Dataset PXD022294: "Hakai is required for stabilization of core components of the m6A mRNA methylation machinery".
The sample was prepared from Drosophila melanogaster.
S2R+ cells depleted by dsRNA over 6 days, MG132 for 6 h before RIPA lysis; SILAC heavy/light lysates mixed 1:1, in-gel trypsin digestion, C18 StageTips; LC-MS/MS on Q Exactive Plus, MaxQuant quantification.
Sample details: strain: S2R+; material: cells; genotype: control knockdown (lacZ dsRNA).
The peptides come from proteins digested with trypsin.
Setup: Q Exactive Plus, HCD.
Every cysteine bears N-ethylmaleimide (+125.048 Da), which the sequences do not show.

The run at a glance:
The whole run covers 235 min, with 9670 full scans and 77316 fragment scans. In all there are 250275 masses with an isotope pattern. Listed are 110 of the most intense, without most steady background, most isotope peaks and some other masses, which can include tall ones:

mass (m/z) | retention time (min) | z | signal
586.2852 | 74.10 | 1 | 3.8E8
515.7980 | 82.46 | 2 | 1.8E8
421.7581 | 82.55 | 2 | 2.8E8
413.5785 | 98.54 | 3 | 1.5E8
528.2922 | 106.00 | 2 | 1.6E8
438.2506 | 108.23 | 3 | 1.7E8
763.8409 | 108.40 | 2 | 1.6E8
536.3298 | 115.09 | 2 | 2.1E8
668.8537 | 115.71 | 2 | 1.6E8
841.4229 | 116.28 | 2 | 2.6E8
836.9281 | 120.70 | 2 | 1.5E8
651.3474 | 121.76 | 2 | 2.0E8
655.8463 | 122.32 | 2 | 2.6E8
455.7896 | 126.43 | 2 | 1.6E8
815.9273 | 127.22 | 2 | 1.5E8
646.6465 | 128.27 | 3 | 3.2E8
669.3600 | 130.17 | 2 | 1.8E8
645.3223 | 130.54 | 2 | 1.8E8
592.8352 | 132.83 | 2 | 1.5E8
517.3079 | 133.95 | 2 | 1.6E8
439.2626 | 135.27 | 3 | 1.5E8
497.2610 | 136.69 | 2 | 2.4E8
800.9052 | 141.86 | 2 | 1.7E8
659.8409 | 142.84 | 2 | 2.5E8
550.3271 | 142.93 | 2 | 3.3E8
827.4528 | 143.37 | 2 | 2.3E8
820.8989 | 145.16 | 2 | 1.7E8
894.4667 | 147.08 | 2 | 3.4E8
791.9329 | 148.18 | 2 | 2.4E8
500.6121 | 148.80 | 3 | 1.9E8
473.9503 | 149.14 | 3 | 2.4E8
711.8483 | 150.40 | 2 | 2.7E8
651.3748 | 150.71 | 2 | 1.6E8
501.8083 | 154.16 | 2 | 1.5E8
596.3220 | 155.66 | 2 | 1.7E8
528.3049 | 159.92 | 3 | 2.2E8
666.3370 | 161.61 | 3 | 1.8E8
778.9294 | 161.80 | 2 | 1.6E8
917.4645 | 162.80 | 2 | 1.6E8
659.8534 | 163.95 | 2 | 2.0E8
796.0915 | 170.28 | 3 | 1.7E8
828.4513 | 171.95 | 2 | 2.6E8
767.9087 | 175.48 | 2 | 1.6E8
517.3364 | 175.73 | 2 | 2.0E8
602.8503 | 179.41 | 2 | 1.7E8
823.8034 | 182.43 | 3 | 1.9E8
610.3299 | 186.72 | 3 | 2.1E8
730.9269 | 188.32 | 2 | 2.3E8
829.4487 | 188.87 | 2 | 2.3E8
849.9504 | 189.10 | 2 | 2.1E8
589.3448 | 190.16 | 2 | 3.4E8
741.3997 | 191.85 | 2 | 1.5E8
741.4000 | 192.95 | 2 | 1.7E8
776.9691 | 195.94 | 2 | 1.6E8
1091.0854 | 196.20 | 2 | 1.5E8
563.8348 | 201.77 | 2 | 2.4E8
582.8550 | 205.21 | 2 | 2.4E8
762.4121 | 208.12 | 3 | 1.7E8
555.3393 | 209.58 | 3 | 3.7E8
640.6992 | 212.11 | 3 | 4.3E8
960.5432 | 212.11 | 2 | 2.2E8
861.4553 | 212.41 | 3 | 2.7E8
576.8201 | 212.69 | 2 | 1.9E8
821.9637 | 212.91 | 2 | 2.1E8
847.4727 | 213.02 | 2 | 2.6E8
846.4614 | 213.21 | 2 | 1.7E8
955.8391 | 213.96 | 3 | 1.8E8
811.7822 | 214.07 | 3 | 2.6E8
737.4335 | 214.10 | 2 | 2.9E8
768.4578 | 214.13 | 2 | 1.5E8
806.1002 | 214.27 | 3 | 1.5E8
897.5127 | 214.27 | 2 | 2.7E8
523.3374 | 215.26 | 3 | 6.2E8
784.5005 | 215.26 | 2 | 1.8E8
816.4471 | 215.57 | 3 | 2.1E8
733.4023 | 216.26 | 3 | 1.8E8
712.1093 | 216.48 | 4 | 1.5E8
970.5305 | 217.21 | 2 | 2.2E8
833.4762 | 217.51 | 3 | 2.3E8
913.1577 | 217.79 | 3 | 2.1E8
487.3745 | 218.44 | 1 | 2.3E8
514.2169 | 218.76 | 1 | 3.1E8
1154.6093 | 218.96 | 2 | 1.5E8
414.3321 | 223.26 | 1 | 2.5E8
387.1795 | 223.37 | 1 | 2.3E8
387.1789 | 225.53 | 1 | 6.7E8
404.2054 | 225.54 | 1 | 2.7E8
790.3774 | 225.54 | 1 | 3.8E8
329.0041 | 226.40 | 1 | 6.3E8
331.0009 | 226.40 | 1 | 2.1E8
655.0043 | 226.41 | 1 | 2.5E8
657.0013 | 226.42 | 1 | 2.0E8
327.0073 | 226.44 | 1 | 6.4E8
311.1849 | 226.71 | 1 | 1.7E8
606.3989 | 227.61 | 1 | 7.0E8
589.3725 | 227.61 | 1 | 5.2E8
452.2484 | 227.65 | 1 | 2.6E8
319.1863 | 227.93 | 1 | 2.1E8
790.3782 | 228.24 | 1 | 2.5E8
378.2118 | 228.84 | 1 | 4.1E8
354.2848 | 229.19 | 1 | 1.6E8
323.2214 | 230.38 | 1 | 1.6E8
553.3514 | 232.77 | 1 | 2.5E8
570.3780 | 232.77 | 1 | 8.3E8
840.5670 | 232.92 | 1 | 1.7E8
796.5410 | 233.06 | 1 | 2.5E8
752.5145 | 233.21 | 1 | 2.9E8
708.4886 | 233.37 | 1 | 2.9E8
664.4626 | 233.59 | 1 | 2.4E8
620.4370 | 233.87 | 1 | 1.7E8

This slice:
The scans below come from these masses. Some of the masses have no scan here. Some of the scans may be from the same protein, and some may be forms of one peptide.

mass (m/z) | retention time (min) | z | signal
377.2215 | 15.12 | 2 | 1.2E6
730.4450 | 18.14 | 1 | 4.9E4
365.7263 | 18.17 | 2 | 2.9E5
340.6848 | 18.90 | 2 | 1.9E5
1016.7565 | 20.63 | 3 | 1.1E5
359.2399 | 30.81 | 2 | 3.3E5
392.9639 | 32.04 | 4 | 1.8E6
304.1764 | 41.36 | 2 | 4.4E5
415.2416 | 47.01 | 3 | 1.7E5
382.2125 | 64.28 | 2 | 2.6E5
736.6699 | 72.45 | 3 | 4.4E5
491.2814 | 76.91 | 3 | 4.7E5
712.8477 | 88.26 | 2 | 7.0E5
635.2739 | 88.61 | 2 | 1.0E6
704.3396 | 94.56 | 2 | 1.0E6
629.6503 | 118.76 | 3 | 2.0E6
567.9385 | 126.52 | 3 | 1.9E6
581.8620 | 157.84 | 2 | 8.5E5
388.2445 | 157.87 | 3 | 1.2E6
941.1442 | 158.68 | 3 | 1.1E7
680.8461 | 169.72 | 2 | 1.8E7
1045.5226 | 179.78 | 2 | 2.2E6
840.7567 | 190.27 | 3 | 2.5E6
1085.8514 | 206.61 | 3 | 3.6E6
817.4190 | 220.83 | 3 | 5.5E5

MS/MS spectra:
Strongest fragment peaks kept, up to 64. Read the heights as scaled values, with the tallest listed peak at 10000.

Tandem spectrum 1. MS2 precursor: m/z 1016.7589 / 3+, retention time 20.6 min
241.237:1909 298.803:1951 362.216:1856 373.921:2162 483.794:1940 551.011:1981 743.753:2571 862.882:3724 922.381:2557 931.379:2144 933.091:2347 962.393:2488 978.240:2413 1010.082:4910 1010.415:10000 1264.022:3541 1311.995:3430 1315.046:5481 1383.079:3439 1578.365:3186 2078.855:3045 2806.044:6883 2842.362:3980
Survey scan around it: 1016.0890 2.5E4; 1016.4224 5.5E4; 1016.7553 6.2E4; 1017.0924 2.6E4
Identified fragments: no ion series assigned
ID: unassigned

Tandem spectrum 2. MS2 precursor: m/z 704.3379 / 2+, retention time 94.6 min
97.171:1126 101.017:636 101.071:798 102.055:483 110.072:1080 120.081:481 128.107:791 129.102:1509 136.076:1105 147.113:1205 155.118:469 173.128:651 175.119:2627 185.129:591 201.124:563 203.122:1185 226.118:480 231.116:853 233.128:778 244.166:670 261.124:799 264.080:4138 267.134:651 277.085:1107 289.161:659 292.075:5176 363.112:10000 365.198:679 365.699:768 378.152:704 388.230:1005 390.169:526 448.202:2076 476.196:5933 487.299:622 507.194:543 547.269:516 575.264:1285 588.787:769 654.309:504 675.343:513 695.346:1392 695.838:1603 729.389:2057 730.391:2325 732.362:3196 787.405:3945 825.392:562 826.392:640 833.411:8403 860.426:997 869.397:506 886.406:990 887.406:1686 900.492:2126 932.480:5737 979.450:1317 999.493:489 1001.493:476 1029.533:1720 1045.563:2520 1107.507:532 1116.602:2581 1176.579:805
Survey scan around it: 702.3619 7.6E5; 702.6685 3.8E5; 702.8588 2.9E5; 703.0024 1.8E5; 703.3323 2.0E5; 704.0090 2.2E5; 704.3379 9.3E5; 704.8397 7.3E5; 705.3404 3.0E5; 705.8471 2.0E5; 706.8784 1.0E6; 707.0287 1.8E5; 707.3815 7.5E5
Identified fragments: immonium E at 102.055, y1 at 175.119, a2 at 203.122, b2 at 231.116, y2 at 289.161, y6²⁺ at 365.699, b3 at 378.152, y3 at 388.230, int M[Oxidation]EL at 390.169, y4 at 487.299, b4 at 507.194, y10²⁺ at 588.787, y11²⁺ at 654.309, y6 at 730.391, y7 at 787.405, y8 at 900.492, y9 at 1029.533
ID: VMM[Oxidation]ELGNEVVNR with an M+1 precursor (strong, 90%)

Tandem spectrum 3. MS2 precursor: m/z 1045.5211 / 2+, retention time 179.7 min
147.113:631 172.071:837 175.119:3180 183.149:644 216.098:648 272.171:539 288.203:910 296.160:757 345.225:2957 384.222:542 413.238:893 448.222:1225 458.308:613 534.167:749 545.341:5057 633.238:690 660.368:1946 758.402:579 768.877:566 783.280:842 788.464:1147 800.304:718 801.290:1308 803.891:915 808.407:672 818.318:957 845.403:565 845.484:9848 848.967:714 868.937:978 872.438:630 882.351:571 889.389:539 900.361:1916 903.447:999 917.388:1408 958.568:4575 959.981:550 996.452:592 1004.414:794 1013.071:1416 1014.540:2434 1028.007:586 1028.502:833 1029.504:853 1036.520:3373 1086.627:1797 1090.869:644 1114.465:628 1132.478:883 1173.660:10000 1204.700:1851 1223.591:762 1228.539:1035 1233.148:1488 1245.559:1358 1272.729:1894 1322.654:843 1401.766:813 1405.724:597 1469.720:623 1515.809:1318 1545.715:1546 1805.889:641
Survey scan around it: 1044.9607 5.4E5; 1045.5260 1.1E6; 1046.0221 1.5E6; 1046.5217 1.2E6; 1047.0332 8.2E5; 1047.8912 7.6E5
Identified fragments: no ion series assigned
ID: unidentified

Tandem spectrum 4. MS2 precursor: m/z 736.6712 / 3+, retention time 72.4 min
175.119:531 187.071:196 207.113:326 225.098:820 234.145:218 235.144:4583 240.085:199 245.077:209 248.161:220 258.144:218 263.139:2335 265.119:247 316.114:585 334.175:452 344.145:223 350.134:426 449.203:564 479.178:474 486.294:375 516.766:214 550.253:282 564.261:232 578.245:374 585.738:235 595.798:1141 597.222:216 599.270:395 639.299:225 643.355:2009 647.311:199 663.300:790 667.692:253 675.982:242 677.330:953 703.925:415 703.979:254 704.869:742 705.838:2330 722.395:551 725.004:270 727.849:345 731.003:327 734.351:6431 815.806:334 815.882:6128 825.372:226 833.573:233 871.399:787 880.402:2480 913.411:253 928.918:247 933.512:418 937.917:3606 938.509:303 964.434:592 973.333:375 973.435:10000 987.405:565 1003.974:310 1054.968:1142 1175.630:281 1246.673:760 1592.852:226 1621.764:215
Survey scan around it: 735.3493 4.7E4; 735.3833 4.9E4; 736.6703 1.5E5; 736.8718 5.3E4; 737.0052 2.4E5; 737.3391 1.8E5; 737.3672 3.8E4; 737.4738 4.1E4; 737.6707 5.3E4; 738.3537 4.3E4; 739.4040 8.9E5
Identified fragments: y1 at 175.119, int AD at 187.071, a2 at 235.144, int DE at 245.077, b2 at 263.139, int ADE at 316.114, b3 at 334.175, int YAD at 350.134, b4 at 449.203, int YADE at 479.178, y10²⁺ at 516.766, a5 at 550.253, b5 at 578.245, y12²⁺ at 595.798, y13²⁺ at 677.330, y14²⁺ at 705.838, y15²⁺ at 734.351, y16²⁺ at 815.882, y17-H2O²⁺ at 871.399, y17²⁺ at 880.402, y18-H2O²⁺ at 928.918, y18²⁺ at 937.917, y19-H2O²⁺ at 964.434, y19²⁺ at 973.435, y20²⁺ at 1054.968
ID: VYADEYGGYGTGSGSTRPSQR (very strong, 99%)

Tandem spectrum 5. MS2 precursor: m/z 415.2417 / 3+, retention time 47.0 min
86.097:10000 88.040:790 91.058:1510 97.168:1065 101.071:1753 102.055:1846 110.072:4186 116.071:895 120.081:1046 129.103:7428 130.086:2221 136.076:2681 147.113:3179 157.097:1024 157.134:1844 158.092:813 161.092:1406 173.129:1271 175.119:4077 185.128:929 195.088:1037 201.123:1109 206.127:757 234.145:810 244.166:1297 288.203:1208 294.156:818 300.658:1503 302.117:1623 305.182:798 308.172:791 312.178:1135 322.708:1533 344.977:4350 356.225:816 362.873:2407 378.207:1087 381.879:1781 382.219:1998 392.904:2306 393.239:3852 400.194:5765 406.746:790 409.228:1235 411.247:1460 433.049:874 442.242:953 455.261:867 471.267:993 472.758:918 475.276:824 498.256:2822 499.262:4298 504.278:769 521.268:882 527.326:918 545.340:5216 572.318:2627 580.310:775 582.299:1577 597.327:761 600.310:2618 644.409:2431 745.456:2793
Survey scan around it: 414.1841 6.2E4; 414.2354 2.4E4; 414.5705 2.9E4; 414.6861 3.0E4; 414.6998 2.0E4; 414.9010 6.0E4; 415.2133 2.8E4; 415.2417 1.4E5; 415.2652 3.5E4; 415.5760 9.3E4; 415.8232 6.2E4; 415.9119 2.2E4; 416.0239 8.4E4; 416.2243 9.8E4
Identified fragments: immonium L/I at 86.097, immonium E at 102.055, y1-H2O at 129.103, y1-NH3 at 130.086, y1 at 147.113, b5²⁺ at 300.658, y5²⁺ at 322.708, b3 at 400.194, a4 at 471.267, b4 at 499.262, y4-H2O at 527.326, y4 at 545.340, a5 at 572.318, b5-H2O at 582.299, b5 at 600.310, y5 at 644.409, y6 at 745.456
ID: RNEVTVELRK (very strong, 99%)

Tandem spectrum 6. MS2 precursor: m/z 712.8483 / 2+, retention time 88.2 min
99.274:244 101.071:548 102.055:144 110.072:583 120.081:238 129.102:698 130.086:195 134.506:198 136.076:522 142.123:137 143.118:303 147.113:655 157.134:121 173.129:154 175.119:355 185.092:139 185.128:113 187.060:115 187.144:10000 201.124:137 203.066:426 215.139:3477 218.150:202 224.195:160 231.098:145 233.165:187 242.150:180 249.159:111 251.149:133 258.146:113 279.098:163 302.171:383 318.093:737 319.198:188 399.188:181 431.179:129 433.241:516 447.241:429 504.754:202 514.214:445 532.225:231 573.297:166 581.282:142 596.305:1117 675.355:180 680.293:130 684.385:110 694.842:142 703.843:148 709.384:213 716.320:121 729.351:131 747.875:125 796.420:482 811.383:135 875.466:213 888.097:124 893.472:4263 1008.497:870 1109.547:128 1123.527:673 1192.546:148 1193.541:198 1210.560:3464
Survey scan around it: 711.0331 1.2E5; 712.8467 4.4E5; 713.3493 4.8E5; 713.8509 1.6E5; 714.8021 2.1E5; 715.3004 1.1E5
Identified fragments: y1-H2O at 129.102, y1-NH3 at 130.086, immonium Y at 136.076, y1 at 147.113, int PS at 185.092, a2 at 187.144, y2-NH3 at 201.124, int SD at 203.066, b2 at 215.139, y2 at 218.150, b3 at 302.171, int SDD at 318.093, y3 at 319.198, b4-H2O at 399.188, int LSDD at 431.179, y4 at 433.241, y8²⁺ at 447.241, y9²⁺ at 504.754, b5-H2O at 514.214, b5 at 532.225, y5 at 596.305, precursor-H2O²⁺ at 703.843, y6 at 709.384, y7 at 796.420, b8-H2O at 811.383, y8-H2O at 875.466, y8 at 893.472, y9 at 1008.497, y10 at 1123.527, y11-H2O at 1192.546, y11-NH3 at 1193.541, y11 at 1210.560
ID: TLSDDPSIYNTAK (very strong, 99%)

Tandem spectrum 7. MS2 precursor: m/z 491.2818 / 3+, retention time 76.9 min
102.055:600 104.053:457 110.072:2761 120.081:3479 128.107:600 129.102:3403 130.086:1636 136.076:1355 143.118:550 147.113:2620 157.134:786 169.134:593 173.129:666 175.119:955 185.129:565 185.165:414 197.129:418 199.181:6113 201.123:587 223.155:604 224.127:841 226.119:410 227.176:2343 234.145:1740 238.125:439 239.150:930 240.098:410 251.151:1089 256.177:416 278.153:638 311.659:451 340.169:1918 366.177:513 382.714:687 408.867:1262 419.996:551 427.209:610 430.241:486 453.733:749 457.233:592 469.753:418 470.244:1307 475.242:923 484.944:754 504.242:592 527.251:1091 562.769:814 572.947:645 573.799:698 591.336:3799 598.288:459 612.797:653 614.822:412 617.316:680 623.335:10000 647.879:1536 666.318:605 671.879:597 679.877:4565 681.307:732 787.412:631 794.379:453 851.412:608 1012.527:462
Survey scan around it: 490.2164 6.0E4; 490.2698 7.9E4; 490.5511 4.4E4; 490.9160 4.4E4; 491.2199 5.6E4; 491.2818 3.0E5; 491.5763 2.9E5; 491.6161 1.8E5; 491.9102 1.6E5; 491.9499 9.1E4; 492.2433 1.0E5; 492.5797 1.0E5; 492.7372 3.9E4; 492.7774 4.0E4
Identified fragments: no ion series assigned
ID: unidentified

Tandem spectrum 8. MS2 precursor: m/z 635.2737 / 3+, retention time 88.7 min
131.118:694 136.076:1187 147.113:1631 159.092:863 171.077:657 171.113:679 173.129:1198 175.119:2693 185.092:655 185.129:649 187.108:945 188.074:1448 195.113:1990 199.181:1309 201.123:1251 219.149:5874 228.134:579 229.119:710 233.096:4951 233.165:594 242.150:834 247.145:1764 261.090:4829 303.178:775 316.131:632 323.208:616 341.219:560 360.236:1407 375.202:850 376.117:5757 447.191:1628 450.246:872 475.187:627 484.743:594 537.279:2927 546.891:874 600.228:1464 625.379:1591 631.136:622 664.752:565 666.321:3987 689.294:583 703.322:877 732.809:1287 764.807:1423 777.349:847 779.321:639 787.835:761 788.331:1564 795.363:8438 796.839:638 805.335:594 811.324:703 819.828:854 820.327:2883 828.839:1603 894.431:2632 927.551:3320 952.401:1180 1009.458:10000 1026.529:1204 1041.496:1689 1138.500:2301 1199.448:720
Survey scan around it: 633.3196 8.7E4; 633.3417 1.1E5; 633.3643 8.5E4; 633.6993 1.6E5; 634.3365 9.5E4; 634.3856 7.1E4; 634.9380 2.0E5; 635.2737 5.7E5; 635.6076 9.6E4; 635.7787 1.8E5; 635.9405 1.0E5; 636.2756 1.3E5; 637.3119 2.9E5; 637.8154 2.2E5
Identified fragments: no ion series assigned
ID: no confident match

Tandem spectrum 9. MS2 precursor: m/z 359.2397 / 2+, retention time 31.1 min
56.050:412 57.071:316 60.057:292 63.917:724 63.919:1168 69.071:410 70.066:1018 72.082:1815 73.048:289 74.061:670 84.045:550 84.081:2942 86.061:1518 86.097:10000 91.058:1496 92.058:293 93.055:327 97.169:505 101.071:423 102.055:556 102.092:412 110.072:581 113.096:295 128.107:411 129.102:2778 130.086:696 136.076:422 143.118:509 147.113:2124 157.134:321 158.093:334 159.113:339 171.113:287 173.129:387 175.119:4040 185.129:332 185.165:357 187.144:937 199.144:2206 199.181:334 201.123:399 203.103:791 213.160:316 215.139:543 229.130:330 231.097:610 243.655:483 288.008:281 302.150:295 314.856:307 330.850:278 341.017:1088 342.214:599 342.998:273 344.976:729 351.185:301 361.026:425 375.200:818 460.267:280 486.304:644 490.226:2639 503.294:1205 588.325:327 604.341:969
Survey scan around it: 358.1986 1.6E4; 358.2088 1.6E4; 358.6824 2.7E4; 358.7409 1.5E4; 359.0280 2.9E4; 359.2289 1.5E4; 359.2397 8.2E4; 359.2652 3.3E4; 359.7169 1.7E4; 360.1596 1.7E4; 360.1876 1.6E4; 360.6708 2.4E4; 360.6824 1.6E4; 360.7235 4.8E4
Identified fragments: no ion series assigned
ID: not identified

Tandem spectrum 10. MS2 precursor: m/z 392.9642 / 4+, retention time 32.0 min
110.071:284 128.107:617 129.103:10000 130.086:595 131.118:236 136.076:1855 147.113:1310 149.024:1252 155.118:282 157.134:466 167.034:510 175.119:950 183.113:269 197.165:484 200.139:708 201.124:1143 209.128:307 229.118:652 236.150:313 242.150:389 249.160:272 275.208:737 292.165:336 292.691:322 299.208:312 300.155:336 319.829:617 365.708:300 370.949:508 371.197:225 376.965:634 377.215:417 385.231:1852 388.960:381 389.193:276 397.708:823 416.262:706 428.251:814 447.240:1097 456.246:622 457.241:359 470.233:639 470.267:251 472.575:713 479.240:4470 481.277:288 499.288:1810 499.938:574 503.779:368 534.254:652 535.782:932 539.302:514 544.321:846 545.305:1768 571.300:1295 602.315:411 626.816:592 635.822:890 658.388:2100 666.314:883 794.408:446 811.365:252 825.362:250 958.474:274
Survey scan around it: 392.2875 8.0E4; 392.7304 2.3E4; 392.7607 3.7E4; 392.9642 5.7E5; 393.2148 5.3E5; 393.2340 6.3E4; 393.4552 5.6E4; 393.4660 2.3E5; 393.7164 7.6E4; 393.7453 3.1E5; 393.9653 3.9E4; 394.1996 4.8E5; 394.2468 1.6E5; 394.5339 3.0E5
Identified fragments: no ion series assigned
ID: no peptide assigned

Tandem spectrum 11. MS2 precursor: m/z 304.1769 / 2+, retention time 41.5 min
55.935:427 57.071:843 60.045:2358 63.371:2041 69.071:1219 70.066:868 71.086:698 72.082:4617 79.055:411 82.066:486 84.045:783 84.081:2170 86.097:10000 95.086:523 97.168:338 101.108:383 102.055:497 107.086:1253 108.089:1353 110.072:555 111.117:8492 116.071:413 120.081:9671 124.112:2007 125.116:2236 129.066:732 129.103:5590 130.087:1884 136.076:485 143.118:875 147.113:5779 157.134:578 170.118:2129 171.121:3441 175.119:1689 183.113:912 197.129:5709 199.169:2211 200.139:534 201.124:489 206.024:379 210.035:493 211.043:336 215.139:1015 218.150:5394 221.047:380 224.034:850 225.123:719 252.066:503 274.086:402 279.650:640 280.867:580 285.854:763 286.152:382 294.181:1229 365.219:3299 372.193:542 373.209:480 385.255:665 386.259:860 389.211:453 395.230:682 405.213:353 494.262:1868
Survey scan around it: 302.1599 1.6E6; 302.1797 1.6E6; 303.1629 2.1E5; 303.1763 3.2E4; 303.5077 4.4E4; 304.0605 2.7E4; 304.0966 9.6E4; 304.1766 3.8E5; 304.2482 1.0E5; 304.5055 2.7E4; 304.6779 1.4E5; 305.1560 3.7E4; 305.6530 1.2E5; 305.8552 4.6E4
Identified fragments: no ion series assigned
ID: no confident match

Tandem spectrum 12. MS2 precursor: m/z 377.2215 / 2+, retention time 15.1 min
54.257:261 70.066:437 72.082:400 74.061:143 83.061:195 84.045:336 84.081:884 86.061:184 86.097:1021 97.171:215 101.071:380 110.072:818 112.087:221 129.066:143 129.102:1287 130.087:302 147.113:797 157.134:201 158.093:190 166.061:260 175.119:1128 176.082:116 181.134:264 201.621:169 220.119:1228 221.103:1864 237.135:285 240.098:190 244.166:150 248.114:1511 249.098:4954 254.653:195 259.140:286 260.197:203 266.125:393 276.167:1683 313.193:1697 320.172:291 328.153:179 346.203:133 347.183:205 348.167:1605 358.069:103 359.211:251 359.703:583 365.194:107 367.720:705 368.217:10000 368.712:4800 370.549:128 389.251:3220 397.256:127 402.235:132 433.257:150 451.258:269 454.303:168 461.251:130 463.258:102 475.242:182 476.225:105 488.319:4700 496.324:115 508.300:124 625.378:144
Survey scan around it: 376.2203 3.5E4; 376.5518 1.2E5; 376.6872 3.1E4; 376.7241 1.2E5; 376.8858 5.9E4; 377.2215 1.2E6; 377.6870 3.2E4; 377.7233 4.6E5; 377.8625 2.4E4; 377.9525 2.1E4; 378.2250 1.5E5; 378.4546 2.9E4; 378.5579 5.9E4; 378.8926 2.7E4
Identified fragments: no ion series assigned
ID: unassigned

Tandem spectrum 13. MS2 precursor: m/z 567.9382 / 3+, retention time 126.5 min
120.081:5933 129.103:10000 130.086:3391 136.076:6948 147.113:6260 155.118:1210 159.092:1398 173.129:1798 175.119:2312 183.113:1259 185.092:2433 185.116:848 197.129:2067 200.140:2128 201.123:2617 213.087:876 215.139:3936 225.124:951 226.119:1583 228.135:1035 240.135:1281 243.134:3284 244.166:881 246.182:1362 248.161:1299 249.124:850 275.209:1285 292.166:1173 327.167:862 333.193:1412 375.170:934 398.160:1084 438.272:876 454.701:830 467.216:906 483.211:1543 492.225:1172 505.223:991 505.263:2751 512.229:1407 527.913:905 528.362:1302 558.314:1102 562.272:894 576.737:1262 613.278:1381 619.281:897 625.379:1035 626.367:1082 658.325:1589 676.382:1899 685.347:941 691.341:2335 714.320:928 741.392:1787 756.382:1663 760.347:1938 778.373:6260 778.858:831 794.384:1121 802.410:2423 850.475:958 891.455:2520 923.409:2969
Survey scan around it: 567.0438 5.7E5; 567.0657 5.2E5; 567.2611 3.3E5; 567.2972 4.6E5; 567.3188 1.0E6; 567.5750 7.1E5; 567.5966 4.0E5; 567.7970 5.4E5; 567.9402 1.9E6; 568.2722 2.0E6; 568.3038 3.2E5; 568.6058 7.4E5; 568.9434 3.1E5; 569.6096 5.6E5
Identified fragments: no ion series assigned
ID: unassigned

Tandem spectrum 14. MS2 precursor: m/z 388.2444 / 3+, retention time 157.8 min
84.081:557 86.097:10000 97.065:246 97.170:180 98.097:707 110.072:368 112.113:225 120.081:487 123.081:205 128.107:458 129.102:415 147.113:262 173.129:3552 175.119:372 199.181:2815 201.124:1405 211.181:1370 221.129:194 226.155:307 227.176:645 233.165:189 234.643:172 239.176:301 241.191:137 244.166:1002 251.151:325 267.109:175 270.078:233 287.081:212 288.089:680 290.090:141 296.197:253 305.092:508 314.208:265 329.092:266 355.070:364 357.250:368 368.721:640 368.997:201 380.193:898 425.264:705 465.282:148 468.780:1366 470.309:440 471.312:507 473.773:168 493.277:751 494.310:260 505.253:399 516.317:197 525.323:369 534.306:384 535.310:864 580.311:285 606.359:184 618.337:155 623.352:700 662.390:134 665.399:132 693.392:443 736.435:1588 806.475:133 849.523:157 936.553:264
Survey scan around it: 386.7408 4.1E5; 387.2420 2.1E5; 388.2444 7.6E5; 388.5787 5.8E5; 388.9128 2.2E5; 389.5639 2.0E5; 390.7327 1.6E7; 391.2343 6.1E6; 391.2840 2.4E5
Identified fragments: immonium K-NH3 at 84.081, immonium L/I at 86.097, immonium H at 110.072, y1-H2O at 129.102, y1 at 147.113, int LS-CO at 173.129, a2 at 199.181, int LS at 201.124, y2-H2O at 226.155, b2 at 227.176, y2 at 244.166, int HL at 251.151, int EH at 267.109, b3-H2O at 296.197, b3 at 314.208, y3 at 357.250, y6²⁺ at 368.721, int LEH at 380.193, y7²⁺ at 425.264, y8²⁺ at 468.780, int LLEH at 493.277, y4 at 494.310, y9-H2O²⁺ at 516.317, y9²⁺ at 525.323, y5 at 623.352, y6 at 736.435, b7 at 806.475, y7 at 849.523, y8 at 936.553
ID: LLSLLEHLPK (very strong, 99%)

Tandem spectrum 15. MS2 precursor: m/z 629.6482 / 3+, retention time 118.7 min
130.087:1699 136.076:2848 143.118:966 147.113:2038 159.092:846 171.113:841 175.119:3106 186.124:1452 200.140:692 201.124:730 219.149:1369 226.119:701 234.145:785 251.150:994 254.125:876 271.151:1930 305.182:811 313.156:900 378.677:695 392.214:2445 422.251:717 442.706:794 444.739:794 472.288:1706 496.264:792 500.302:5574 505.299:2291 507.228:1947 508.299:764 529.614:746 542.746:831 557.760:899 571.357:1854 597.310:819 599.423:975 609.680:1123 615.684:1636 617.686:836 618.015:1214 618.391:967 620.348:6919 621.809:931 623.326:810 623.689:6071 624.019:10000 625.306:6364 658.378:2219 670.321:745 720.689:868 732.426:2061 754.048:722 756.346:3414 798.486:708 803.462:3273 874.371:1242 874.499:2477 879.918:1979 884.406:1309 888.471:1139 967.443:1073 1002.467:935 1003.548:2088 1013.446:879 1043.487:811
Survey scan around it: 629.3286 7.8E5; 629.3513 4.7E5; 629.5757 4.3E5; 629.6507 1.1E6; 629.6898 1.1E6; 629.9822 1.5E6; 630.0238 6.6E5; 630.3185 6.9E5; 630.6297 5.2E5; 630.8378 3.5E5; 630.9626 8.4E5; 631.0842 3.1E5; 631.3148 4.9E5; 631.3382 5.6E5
Identified fragments: y1-NH3 at 130.087, y1 at 147.113, y2 at 234.145, b2-NH3 at 254.125, b2 at 271.151, y3 at 305.182, b5²⁺ at 313.156, b6²⁺ at 378.677, y4 at 392.214, b7²⁺ at 442.706, b4 at 496.264, y5 at 505.299, b8²⁺ at 507.228, b9²⁺ at 542.746, a5 at 597.310, b5 at 625.306, y7 at 732.426, b6 at 756.346, y8 at 803.462, y9 at 874.499, b7 at 884.406, y10 at 1003.548, b8 at 1013.446
ID: NRPQEMQEAANILSASK (very strong, 99%)

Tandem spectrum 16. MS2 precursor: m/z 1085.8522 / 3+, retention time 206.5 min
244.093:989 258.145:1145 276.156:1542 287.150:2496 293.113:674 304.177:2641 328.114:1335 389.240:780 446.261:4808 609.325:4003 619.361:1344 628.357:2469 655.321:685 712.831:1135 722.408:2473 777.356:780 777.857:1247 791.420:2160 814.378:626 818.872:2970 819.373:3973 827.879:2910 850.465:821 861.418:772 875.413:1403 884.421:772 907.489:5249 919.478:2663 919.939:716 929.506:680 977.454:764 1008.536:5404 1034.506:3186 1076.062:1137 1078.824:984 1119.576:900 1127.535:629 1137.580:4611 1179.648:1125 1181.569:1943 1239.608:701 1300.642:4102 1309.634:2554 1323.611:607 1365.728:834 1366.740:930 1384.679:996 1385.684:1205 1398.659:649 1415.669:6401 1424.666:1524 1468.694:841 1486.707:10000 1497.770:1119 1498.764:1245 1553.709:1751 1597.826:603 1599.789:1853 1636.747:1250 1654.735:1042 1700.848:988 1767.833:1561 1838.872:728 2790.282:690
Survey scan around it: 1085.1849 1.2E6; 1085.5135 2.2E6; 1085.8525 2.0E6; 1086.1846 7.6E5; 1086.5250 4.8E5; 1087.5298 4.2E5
Identified fragments: no ion series assigned
ID: no reliable match

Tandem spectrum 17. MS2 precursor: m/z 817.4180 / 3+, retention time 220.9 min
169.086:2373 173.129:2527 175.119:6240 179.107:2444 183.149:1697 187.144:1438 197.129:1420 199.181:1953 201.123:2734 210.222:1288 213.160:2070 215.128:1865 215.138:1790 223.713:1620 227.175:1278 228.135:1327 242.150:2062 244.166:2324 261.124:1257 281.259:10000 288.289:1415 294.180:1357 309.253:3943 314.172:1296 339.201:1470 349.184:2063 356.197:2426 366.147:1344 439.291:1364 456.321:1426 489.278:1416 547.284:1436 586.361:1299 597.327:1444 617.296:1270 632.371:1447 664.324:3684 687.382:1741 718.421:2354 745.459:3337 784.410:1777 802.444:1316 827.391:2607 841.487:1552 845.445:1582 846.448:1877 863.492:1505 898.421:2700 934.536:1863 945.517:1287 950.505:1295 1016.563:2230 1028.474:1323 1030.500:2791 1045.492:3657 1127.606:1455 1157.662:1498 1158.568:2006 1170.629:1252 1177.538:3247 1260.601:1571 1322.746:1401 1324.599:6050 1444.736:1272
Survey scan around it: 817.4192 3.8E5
Identified fragments: no ion series assigned
ID: no peptide assigned

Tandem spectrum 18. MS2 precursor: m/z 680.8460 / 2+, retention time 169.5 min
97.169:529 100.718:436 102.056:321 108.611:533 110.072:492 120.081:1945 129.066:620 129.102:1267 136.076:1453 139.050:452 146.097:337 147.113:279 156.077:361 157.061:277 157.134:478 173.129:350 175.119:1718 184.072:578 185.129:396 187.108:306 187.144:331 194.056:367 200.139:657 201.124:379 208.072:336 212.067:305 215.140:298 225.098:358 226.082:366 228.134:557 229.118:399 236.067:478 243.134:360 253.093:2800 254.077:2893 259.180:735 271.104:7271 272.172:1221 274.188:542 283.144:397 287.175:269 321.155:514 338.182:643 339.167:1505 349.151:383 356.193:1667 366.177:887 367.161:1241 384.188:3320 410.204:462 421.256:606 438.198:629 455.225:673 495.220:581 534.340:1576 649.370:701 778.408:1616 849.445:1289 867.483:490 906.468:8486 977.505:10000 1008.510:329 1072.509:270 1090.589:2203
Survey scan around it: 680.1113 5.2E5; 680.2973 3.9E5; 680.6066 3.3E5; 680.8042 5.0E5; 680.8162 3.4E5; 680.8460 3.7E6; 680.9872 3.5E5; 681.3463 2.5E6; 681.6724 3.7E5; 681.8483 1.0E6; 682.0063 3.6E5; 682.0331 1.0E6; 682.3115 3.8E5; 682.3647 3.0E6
Identified fragments: no ion series assigned
ID: no confident match

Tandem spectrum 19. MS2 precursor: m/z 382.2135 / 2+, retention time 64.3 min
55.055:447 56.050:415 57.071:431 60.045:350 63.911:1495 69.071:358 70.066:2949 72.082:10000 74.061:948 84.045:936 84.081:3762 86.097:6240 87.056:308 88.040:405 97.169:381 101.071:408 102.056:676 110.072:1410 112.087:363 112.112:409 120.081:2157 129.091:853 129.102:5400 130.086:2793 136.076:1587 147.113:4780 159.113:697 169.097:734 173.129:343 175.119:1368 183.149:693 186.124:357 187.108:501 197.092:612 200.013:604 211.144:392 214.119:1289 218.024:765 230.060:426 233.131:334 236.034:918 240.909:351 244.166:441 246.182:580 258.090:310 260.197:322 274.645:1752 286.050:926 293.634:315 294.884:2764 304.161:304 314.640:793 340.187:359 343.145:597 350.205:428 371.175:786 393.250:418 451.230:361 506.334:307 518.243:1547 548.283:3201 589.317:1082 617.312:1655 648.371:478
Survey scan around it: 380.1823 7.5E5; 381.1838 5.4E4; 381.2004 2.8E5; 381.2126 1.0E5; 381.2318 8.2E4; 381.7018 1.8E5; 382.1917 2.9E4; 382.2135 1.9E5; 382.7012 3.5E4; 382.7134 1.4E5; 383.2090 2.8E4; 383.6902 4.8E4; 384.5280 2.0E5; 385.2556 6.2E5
Identified fragments: no ion series assigned
ID: unidentified

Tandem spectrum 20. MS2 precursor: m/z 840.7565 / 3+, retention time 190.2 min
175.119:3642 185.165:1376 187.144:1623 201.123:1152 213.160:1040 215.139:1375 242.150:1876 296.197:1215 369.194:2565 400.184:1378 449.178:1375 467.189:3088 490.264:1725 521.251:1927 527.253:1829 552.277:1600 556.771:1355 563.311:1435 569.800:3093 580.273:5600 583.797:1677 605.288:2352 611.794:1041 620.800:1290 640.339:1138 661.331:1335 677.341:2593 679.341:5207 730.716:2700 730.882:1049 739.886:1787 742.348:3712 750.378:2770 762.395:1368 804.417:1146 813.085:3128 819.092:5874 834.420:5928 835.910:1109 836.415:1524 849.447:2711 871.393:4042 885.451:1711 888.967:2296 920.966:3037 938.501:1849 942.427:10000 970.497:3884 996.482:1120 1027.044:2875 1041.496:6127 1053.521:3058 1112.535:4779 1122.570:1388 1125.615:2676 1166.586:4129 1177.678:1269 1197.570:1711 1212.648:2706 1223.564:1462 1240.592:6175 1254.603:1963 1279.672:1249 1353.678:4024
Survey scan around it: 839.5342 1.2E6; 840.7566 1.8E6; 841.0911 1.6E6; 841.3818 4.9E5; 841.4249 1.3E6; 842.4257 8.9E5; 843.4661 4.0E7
Identified fragments: no ion series assigned
ID: no confident match

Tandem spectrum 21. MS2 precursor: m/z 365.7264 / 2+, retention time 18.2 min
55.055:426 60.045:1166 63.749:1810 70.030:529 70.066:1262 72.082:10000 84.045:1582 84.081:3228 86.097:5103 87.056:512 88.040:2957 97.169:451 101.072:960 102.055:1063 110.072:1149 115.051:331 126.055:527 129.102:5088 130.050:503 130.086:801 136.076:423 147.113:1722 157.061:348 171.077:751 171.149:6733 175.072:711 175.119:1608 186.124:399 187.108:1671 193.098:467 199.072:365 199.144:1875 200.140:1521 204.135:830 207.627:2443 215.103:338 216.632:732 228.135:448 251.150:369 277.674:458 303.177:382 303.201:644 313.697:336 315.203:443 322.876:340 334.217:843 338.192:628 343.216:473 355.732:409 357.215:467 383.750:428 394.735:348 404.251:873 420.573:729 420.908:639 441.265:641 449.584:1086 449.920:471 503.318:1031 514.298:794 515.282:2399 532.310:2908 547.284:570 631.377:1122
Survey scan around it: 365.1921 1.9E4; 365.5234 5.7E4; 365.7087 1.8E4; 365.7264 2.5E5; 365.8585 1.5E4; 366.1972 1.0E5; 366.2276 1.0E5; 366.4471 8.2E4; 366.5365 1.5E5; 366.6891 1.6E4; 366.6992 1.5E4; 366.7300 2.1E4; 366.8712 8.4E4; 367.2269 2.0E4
Identified fragments: immonium V at 72.082, immonium Q-NH3 at 84.045, immonium K-NH3 at 84.081, immonium Q at 101.072, y1-H2O at 129.102, y1-NH3 at 130.086, y1 at 147.113, a2 at 171.149, y2-H2O at 186.124, y2-NH3 at 187.108, b2 at 199.144, y2 at 204.135, y3 at 303.201, precursor-NH3²⁺ at 357.215, y4 at 404.251, y5-H2O at 514.298, y5-NH3 at 515.282, y5 at 532.310, y6 at 631.377
ID: VVQTVGK (very strong, 99%)

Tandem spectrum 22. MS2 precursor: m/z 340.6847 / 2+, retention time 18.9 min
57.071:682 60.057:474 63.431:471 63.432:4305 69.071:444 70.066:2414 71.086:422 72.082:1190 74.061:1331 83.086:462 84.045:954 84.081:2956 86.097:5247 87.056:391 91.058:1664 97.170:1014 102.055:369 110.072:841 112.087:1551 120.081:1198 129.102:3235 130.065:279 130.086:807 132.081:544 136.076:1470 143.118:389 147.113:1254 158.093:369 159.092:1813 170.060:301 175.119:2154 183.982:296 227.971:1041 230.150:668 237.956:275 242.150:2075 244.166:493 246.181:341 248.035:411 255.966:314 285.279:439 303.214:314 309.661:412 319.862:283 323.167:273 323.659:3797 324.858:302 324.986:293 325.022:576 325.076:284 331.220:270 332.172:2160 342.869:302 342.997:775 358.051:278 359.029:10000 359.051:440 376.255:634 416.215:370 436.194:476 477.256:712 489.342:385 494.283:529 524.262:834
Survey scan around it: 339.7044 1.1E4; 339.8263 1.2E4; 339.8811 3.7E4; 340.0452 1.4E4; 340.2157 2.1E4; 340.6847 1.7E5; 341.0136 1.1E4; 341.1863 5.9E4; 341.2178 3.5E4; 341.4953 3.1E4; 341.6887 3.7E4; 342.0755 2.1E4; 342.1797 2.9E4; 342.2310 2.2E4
Identified fragments: no ion series assigned
ID: unassigned

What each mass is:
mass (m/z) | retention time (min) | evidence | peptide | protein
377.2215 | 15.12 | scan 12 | no label | -
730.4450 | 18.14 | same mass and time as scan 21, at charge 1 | VVQTVGK | HnRNP-K
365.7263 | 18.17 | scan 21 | VVQTVGK | HnRNP-K
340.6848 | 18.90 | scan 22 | no label | -
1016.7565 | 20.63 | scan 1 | no label | -
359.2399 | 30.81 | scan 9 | no label | -
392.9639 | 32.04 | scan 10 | no label | -
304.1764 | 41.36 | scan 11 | no label | -
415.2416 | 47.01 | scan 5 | RNEVTVELRK | Kap-alpha3
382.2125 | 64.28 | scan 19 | no label | -
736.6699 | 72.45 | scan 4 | VYADEYGGYGTGSGSTRPSQR | HnRNP-K
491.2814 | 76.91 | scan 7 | no label | -
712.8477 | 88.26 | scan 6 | TLSDDPSIYNTAK | CenB1A
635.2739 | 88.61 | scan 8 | no label | -
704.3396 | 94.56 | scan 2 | VMM[Oxidation]ELGNEVVNR with an M+1 precursor | CenB1A
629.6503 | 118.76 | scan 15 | NRPQEMQEAANILSASK | CenB1A
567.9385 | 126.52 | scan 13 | no label | -
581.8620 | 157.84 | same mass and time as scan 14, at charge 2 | LLSLLEHLPK | ksr
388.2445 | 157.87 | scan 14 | LLSLLEHLPK | ksr
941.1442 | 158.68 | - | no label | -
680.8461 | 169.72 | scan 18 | no label | -
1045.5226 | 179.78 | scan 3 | no label | -
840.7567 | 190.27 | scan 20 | no label | -
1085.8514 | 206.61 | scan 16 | no label | -
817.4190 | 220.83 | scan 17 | no label | -

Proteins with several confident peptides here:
- Scans 2, 6 and 15: 3 peptides of Centaurin beta 1A (CenB1A, Q9VCQ6). These scans cover residues 147-163, 448-459 and 564-576 of its 828 residues.
- Scans 4 and 21: 2 peptides of Bancal protein (HnRNP-K, Q7KHL0). These scans cover residues 143-149 and 184-204 of its 508 residues.